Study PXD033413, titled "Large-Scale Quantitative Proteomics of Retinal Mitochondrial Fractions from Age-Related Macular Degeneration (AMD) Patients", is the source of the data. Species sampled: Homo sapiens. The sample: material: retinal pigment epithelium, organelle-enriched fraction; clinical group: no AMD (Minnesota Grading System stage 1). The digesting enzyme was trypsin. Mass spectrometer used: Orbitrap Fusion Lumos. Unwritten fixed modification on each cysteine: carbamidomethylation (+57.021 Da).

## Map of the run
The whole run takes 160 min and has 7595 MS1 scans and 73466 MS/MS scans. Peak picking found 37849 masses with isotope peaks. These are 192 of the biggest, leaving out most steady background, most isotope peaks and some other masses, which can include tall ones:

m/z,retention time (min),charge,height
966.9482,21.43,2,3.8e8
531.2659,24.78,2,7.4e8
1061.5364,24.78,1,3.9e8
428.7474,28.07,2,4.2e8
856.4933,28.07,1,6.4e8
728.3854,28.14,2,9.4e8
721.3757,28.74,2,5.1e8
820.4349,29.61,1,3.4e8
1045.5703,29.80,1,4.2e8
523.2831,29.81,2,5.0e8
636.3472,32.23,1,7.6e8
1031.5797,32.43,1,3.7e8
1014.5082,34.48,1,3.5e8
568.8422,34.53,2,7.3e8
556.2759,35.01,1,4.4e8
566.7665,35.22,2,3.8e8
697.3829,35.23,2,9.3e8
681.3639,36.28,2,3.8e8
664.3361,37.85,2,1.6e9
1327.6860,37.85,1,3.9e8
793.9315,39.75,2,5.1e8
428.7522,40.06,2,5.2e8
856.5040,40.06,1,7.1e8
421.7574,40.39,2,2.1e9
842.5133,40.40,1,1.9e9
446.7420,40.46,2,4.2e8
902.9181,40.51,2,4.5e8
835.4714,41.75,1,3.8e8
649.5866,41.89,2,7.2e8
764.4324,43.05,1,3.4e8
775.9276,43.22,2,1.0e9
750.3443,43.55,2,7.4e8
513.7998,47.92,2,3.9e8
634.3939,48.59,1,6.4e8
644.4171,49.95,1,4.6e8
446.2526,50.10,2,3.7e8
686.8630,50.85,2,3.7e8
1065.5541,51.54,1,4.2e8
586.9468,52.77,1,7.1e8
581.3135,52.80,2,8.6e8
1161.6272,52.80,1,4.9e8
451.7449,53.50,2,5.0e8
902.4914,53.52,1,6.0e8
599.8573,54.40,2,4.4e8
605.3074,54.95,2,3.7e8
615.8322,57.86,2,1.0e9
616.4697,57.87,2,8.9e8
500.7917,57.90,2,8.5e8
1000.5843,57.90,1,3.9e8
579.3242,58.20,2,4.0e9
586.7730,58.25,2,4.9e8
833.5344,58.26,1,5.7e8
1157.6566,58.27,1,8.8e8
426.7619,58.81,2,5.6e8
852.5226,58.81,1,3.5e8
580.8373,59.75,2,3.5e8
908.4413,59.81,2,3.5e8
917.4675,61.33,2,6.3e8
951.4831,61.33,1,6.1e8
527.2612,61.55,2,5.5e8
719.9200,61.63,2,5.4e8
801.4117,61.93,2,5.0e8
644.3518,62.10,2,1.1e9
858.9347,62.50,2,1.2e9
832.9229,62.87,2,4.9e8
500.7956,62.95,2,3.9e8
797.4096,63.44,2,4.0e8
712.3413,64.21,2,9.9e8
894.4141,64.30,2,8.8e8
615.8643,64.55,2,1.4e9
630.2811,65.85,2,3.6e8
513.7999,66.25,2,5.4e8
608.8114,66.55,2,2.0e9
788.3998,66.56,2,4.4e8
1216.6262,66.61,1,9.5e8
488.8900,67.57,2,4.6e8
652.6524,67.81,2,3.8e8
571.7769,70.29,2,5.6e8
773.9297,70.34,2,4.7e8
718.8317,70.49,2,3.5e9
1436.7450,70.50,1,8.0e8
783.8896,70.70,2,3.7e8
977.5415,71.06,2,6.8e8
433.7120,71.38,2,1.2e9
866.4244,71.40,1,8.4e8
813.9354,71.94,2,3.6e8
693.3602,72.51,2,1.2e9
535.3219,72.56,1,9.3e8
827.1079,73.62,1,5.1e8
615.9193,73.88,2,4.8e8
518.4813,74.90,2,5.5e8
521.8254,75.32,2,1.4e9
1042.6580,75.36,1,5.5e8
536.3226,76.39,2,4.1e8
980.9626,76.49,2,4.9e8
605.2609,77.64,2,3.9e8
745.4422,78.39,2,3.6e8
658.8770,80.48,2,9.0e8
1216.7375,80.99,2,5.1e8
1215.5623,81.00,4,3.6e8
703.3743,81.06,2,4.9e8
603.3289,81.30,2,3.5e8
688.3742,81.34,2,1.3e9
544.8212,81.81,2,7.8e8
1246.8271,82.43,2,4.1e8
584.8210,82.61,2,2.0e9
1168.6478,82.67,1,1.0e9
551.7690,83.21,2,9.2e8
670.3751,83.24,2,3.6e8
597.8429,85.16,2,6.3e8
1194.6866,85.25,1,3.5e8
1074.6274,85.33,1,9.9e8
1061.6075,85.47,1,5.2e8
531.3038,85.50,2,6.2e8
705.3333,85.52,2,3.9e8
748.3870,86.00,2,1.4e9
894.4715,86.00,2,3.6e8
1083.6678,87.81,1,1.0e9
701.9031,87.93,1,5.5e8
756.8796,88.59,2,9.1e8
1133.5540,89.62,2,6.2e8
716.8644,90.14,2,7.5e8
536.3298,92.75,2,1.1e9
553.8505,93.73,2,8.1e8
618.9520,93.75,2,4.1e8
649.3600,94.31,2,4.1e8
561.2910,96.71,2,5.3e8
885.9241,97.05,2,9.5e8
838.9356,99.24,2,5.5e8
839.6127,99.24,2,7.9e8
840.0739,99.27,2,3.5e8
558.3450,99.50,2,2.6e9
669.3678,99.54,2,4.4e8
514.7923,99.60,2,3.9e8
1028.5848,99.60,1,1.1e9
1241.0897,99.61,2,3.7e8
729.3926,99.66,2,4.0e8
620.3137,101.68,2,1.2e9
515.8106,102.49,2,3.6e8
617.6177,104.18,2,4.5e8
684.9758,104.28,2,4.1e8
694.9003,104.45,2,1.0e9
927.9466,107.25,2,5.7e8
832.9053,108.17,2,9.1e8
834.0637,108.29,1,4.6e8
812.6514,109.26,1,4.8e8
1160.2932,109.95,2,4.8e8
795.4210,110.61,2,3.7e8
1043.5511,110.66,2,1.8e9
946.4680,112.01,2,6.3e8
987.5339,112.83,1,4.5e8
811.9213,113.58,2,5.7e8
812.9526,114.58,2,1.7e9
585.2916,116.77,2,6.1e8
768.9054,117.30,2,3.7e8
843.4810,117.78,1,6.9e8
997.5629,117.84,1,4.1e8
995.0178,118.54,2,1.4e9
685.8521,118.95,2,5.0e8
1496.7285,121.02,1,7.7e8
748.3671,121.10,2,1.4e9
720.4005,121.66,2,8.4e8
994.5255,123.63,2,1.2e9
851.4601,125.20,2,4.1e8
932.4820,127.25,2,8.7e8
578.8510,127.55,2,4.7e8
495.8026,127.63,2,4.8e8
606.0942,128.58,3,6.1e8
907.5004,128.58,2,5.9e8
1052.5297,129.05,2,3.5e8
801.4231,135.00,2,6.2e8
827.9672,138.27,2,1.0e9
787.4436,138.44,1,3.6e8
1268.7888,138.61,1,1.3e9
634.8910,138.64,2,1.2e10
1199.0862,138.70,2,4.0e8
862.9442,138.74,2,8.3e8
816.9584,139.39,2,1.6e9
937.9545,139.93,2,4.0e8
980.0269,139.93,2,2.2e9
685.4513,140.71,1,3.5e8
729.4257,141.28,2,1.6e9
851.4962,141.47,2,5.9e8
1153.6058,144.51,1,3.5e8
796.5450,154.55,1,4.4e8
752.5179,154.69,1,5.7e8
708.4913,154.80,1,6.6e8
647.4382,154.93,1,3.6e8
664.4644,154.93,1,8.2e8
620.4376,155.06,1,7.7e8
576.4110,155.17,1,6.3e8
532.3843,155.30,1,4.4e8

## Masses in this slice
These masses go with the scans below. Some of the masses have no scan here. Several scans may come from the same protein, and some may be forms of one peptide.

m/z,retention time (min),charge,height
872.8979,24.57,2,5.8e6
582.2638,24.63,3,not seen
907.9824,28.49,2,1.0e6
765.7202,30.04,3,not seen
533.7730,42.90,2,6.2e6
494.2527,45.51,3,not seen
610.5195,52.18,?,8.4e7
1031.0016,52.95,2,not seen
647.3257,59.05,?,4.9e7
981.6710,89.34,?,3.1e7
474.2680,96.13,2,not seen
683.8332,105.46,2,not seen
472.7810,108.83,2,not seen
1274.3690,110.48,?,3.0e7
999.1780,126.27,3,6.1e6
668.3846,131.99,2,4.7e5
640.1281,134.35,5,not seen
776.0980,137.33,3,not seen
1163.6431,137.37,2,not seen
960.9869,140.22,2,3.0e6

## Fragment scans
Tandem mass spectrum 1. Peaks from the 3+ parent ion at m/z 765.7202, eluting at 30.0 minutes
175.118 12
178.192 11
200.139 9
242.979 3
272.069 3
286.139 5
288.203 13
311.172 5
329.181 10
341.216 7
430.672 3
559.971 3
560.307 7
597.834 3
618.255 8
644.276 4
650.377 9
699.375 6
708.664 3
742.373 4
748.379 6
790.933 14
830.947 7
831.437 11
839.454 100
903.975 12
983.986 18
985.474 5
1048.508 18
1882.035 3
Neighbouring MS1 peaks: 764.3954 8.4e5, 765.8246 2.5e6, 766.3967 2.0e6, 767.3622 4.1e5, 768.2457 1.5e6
Peaks accounted for: 175.118 is y1 +R; 288.203 is y2 +I; 699.375 is y6; 790.933 is y16 2+; 839.454 is y17 2+ +P; 903.975 is y18 2+ +E; 983.986 is y19 2+ +C; 1048.508 is y20 2+ +E; 200.139 is b2 +AK; 329.181 is b3 +E; 618.255 is b5 +CE; 830.947 is y17-NH3 2+; 311.172 is b3-H2O
Rank 1: AKECEPPSAGAAVTARPGQEIR (90%)
Protein: Endoplasmic reticulum junction formation protein lunapark (LNPK, Q9C0E8)

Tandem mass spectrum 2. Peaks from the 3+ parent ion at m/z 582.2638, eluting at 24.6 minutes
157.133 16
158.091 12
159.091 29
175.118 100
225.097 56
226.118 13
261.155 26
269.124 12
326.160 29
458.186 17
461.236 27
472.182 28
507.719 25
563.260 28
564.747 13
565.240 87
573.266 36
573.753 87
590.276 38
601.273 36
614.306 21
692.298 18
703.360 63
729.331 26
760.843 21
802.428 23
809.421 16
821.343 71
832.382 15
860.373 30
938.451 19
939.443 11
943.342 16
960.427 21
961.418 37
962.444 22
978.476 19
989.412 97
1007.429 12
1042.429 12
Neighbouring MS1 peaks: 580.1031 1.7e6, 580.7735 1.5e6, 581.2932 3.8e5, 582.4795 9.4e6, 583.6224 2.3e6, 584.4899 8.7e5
Peaks accounted for: 261.155 is y2 +NK; 461.236 is y4 +AE; 590.276 is y5 +E; 703.360 is y6 +L; 802.428 is y7 +V; 962.444 is y8 +C; 760.843 is y13 2+; 225.097 is b2 +SH; 943.342 is b8; 472.182 is b8 2+; 1042.429 is b9 +V
Rank 1: SHGKDEECVLEAENK (99%)
Protein: B-cell receptor-associated protein 29 (BCAP29, Q9UHQ4)

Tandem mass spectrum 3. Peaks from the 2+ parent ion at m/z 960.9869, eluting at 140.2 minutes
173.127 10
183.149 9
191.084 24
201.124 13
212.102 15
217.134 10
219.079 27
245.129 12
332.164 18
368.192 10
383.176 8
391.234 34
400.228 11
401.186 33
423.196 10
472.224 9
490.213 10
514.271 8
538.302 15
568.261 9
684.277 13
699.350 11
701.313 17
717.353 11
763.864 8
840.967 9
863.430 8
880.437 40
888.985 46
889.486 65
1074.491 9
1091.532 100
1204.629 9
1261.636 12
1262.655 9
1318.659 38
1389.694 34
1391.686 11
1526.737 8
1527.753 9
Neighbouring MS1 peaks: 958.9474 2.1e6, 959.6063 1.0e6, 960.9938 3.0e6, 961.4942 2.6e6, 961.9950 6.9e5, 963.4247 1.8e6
Peaks accounted for: 391.234 is y3 +PFK; 538.302 is y4 +F; 880.437 is y7 +PNM; 1091.532 is y9 +PN; 1261.636 is y11 +GL; 1318.659 is y12 +G; 1389.694 is y13 +A; 219.079 is b2 +SM; 332.164 is b3 +I; 717.353 is b8; 401.186 is b4-H2O; 514.271 is b5-H2O; 699.350 is b8-H2O; 191.084 is a2; 173.127 is int(IS-CO); 201.124 is int(IS); 212.102 is int(PN); 217.134 is int(MI-CO); 245.129 is int(MI); 423.196 is int(PNPN); 490.213 is int(PNMF)
Rank 1: SMISLAGGLPNPNMFPFK (99%)
Protein: Kynurenine/alpha-aminoadipate aminotransferase, mitochondrial (AADAT, Q8N5Z0)

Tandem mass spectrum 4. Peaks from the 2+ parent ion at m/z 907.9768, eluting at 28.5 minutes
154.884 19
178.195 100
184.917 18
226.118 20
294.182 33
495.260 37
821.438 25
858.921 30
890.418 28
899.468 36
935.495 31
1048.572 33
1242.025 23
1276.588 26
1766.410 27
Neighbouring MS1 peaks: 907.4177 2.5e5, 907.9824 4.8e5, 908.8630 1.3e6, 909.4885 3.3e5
Peaks accounted for: 294.182 is y2 +FK; 495.260 is y4 +SN; 821.438 is y7 +VQV; 935.495 is y8 +N; 1048.572 is y9 +L; 226.118 is b2-NH3; 899.468 is p-NH3 2+
Rank 1: KNKGDSHLNVQVSNFK (90%)
Protein: Protein LYRIC (MTDH, Q86UE4)

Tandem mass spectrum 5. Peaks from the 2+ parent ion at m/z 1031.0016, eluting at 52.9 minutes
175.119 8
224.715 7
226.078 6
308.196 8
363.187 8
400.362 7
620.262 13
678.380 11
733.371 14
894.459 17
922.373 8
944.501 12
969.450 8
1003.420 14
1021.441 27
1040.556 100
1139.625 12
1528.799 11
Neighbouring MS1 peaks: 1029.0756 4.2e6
Peaks accounted for: 363.187 is y3 +TDK; 733.371 is y6 +LQE; 1040.556 is y9 +PPI; 1139.625 is y10 +V; 1528.799 is y14; 922.373 is b9; 1021.441 is b10 +V; 1003.420 is b10-H2O; 308.196 is int(PPI); 678.380 is int(PPILQE)
Rank 1: SDSDKSSSQVPPILQETDK (90%)
Protein: Protein LYRIC (MTDH, Q86UE4)

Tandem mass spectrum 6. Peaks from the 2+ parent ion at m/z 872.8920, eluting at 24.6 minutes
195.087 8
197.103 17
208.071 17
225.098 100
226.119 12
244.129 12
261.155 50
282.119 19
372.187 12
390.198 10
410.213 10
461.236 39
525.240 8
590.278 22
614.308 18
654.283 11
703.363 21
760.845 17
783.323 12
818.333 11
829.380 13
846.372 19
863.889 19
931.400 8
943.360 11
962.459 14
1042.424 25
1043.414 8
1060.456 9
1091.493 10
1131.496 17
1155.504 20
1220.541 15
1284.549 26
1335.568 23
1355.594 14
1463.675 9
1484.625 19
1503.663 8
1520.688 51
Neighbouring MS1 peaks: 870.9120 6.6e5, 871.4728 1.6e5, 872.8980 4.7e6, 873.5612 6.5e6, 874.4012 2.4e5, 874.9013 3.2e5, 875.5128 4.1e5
Same neutral mass as scan 2, in a different charge state and at about the same time. Recurring here: scan 2's b8, b9, y2, y4, y5, y6, y8 and y13 2+.
Peaks accounted for: 261.155 is y2 +NK; 390.198 is y3 +E; 461.236 is y4 +A; 590.278 is y5 +E; 703.363 is y6 +L; 962.459 is y8 +CV; 1091.493 is y9 +E; 1220.541 is y10 +E; 1335.568 is y11 +D; 1463.675 is y12 +K; 1520.688 is y13 +G; 760.845 is y13 2+; 829.380 is y14 2+ +H; 225.098 is b2 +SH; 282.119 is b3 +G; 410.213 is b4 +K; 525.240 is b5 +D; 654.283 is b6 +E; 783.323 is b7 +E; 943.360 is b8 +C; 1042.424 is b9 +V; 1155.504 is b10 +L; 1284.549 is b11 +E; 1355.594 is b12 +A; 1484.625 is b13 +E; 244.129 is y2-NH3; 372.187 is y3-H2O; 1503.663 is y13-NH3; 197.103 is a2; 863.889 is p-H2O 2+; 195.087 is int(HG)
Rank 1: SHGKDEECVLEAENK (99%)
Protein: B-cell receptor-associated protein 29 (BCAP29, Q9UHQ4)

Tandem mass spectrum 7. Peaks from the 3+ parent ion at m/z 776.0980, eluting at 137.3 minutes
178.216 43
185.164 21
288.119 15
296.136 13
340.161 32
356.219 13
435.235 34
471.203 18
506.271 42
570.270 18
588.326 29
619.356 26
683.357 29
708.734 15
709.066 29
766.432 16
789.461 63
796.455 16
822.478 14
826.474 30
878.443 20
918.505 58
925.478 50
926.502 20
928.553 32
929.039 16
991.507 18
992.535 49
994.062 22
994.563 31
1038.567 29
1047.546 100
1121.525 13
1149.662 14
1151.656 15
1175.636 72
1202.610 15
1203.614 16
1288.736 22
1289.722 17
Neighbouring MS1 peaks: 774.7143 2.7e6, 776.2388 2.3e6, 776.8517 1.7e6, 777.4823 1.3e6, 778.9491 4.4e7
Peaks accounted for: 435.235 is y3 +PYR; 506.271 is y4 +A; 619.356 is y5 +L; 789.461 is y7 +GL; 918.505 is y8 +E; 1047.546 is y9 +E; 1175.636 is y10 +K; 588.326 is y10 2+; 1288.736 is y11 +I; 822.478 is y14 2+ +LEI; 928.553 is y16 2+ +VL; 994.062 is y17 2+ +M; 708.734 is y18 3+ +H; 340.161 is b3 +TTH; 471.203 is b4 +M; 570.270 is b5 +V; 683.357 is b6 +L; 925.478 is b8 +LE; 1038.567 is b9 +I; 1151.656 is b10 +I; 356.219 is int(LLE); 709.066 is y18 3+ iso1; 994.563 is y17 2+ iso1
Rank 1: TTHMVLLEIIKEEGLLAPYR (99%)
Protein: Peroxisomal membrane protein PMP34 (SLC25A17, O43808)

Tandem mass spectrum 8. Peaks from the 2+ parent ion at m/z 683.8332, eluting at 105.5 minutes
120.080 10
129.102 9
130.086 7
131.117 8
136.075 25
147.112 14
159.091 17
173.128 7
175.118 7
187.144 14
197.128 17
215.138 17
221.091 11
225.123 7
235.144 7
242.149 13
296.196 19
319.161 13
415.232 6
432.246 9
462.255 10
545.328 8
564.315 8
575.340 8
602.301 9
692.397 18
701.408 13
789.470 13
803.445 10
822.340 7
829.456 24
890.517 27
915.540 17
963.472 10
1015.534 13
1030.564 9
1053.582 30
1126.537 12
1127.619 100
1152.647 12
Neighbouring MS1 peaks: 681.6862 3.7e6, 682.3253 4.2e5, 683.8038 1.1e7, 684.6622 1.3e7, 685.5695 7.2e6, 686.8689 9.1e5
Peaks accounted for: 147.112 is y1 +K; 319.161 is y3 +GD; 432.246 is y4 +L; 545.328 is y5 +L; 692.397 is y6 +F; 829.456 is y7 +H; 415.232 is y7 2+; 1015.534 is y8 +W; 602.301 is y10 2+ +GM; 221.091 is b2 +YG; 822.340 is b6; 129.102 is y1-H2O; 130.086 is y1-NH3; 120.080 is immonium F; 136.075 is immonium Y; 159.091 is immonium W
Rank 1: YGMWHFLLGDK (99%)
Protein: NADH dehydrogenase [ubiquinone] 1 alpha subcomplex subunit 10, mitochondrial (NDUFA10, O95299)

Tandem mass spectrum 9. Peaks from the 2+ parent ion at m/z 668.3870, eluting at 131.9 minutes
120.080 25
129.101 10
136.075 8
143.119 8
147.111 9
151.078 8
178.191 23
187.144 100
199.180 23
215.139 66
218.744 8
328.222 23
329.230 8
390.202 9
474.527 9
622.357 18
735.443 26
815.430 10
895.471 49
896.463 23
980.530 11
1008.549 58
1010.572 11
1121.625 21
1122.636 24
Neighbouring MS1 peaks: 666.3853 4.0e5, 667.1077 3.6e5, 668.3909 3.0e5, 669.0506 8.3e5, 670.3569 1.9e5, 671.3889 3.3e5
Peaks accounted for: 147.111 is y1 +K; 622.357 is y6; 735.443 is y7 +L; 895.471 is y8 +C; 1008.549 is y9 +L; 1121.625 is y10 +I; 215.139 is b2 +TL; 328.222 is b3 +I; 129.101 is y1-H2O; 187.144 is a2; 120.080 is immonium F; 1122.636 is y10 iso1
Rank 1: TLILCLTFAGVK (99%)
Protein: Small integral membrane protein 11 (SMIM11, P58511)

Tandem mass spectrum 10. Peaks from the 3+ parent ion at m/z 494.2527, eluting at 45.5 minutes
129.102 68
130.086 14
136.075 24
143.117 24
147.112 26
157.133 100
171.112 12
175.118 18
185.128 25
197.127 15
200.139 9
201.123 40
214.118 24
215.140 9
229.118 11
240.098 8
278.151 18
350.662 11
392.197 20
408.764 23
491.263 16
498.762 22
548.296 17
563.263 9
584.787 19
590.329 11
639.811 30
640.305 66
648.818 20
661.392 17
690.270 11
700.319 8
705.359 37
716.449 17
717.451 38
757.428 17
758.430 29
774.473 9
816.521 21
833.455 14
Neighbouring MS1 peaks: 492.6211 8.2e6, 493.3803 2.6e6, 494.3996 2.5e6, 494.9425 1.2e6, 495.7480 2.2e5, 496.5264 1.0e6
Peaks accounted for: 147.112 is y1 +K; 278.151 is y2 +M; 392.197 is y3 +N; 491.263 is y4 +V; 590.329 is y5 +V; 705.359 is y6 +D; 833.455 is y7 +K; 498.762 is y8 2+ +Y; 584.787 is y10 2+ +GD; 648.818 is y11 2+ +Q; 185.128 is b2 +AL; 129.102 is y1-H2O; 130.086 is y1-NH3; 639.811 is y11-H2O 2+; 640.305 is y11-NH3 2+; 157.133 is a2; 214.118 is int(VN); 136.075 is immonium Y
Rank 1: ALQGDYKDVVNMK (99%)
Protein: Transmembrane and coiled-coil domain-containing protein 3 (TMCO3, Q6UWJ1)

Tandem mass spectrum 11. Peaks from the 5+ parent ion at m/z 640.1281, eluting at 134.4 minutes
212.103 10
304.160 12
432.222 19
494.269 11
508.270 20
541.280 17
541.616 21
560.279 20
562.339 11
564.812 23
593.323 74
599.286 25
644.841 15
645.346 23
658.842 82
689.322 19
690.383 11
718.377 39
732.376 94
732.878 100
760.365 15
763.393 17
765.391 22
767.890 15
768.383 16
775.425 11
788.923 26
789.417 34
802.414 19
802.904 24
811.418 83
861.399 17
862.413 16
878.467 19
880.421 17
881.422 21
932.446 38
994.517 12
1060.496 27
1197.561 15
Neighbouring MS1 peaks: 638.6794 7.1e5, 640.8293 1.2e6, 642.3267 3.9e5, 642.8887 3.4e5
Peaks accounted for: nothing assigned
Rank 1: not identified

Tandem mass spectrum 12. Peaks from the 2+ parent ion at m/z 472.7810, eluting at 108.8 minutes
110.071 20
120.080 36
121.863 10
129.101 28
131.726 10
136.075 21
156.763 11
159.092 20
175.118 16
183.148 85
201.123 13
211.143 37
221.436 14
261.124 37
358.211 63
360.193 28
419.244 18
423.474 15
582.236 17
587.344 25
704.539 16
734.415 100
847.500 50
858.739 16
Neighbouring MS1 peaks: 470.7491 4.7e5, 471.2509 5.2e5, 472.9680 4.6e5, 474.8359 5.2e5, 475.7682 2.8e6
Peaks accounted for: 175.118 is y1 +R; 587.344 is y5; 734.415 is y6 +F; 847.500 is y7 +L; 211.143 is b2 +PL; 358.211 is b3 +F; 183.148 is a2; 120.080 is immonium F
Rank 1: PLFDALLR (95%)
Protein: Lysosomal-trafficking regulator (LYST, Q99698)

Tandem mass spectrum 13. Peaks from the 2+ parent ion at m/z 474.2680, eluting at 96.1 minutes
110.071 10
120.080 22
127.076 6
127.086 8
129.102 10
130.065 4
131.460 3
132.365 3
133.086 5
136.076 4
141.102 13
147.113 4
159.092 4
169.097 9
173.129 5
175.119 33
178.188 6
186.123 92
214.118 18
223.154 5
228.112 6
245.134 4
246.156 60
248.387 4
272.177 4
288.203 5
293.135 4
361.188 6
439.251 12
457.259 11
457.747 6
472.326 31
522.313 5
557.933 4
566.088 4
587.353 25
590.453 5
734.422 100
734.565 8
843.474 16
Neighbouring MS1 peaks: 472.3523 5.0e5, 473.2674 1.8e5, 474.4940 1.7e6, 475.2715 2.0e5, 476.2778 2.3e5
Peaks accounted for: 175.119 is y1 +R; 288.203 is y2 +L; 587.353 is y5 +EAV; 734.422 is y6 +F; 214.118 is b2 +VN; 361.188 is b3 +F; 186.123 is a2; 120.080 is immonium F
Rank 1: VNFEAVLR (85%)
Protein: Transmembrane and coiled-coil domain-containing protein 3 (TMCO3, Q6UWJ1)

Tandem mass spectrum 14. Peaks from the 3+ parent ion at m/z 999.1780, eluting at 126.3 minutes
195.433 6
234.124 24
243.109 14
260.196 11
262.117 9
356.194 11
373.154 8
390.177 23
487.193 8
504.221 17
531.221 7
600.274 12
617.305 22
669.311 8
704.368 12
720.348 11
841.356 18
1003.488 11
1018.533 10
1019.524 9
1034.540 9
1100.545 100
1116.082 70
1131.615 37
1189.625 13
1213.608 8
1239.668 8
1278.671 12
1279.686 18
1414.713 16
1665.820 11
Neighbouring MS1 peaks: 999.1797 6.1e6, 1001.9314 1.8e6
Peaks accounted for: nothing assigned
Rank 1: unidentified
Seems to contain ions of: NFQNIFPPSATLHLSNIPPSVSEEDLK/3 at m/z 998.84, with 260.196 is y2; 262.117 is b2; 390.177 is b3; 504.221 is b4; 617.305 is b5; 1003.488 is y9; 1100.545 is y10; 1414.713 is y13

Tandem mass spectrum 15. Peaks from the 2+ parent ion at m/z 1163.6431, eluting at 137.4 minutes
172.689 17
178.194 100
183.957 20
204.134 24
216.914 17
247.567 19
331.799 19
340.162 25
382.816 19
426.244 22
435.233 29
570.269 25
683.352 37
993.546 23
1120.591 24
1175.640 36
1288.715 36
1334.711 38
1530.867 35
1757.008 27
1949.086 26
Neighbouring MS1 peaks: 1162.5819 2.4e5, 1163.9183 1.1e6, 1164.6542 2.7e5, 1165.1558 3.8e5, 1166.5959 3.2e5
Same neutral mass as scan 7, in a different charge state and at about the same time. Recurring here: that scan's b3, b5, b6, y3, y10 and y11.
Peaks accounted for: 435.233 is y3 +PYR; 1175.640 is y10; 1288.715 is y11 +I; 1530.867 is y13 +EI; 1757.008 is y15 +LL; 340.162 is b3 +TTH; 570.269 is b5 +MV; 683.352 is b6 +L
Rank 1: TTHMVLLEIIKEEGLLAPYR (90%)
Protein: Peroxisomal membrane protein PMP34 (SLC25A17, O43808)

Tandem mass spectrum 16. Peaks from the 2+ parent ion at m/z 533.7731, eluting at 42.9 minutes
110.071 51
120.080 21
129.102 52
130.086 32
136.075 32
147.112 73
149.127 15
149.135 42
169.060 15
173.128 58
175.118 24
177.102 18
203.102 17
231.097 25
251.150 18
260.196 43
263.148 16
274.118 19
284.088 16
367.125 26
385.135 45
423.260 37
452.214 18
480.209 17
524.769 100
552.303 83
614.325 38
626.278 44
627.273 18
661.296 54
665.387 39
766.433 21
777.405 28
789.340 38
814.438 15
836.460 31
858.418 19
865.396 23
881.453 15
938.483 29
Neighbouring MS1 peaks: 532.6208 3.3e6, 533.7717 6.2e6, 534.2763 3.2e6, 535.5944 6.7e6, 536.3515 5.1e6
Peaks accounted for: 147.112 is y1 +K; 260.196 is y2 +L; 423.260 is y3 +Y; 552.303 is y4 +E; 665.387 is y5 +I; 766.433 is y6 +T; 881.453 is y7 +D; 938.483 is y8 +G; 129.102 is y1-H2O; 130.086 is y1-NH3; 169.060 is b2-NH3; 284.088 is b3-NH3; 385.135 is b4-NH3; 626.278 is b6-H2O; 789.340 is b7-H2O; 524.769 is p-H2O 2+; 136.075 is immonium Y
Rank 1: QGDTIEYLK (99%)
Protein: Transmembrane protein 192 (TMEM192, Q8IY95)

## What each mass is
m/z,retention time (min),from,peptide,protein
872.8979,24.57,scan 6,SHGKDEECVLEAENK,BCAP29
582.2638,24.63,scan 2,SHGKDEECVLEAENK,BCAP29
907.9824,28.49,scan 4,KNKGDSHLNVQVSNFK,MTDH
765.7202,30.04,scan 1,AKECEPPSAGAAVTARPGQEIR,LNPK
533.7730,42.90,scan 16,QGDTIEYLK,TMEM192
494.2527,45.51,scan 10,ALQGDYKDVVNMK,TMCO3
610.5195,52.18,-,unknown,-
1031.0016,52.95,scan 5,SDSDKSSSQVPPILQETDK,MTDH
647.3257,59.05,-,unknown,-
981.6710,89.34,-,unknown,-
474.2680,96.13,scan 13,VNFEAVLR,TMCO3
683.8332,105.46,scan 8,YGMWHFLLGDK,NDUFA10
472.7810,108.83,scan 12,PLFDALLR,LYST
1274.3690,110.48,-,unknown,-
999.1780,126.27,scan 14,unknown,-
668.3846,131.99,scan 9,TLILCLTFAGVK,SMIM11
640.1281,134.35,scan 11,unknown,-
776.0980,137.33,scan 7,TTHMVLLEIIKEEGLLAPYR,SLC25A17
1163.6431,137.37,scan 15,TTHMVLLEIIKEEGLLAPYR,SLC25A17
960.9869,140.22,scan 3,SMISLAGGLPNPNMFPFK,AADAT

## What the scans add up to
- Scans 4 and 5: 2 peptides of Protein LYRIC (MTDH, Q86UE4). These scans cover residues 246-261 and 527-545 of its 582 residues.
- Scans 10 and 13: 2 peptides of Transmembrane and coiled-coil domain-containing protein 3 (TMCO3, Q6UWJ1). These scans cover residues 120-132 and 212-219 of its 677 residues.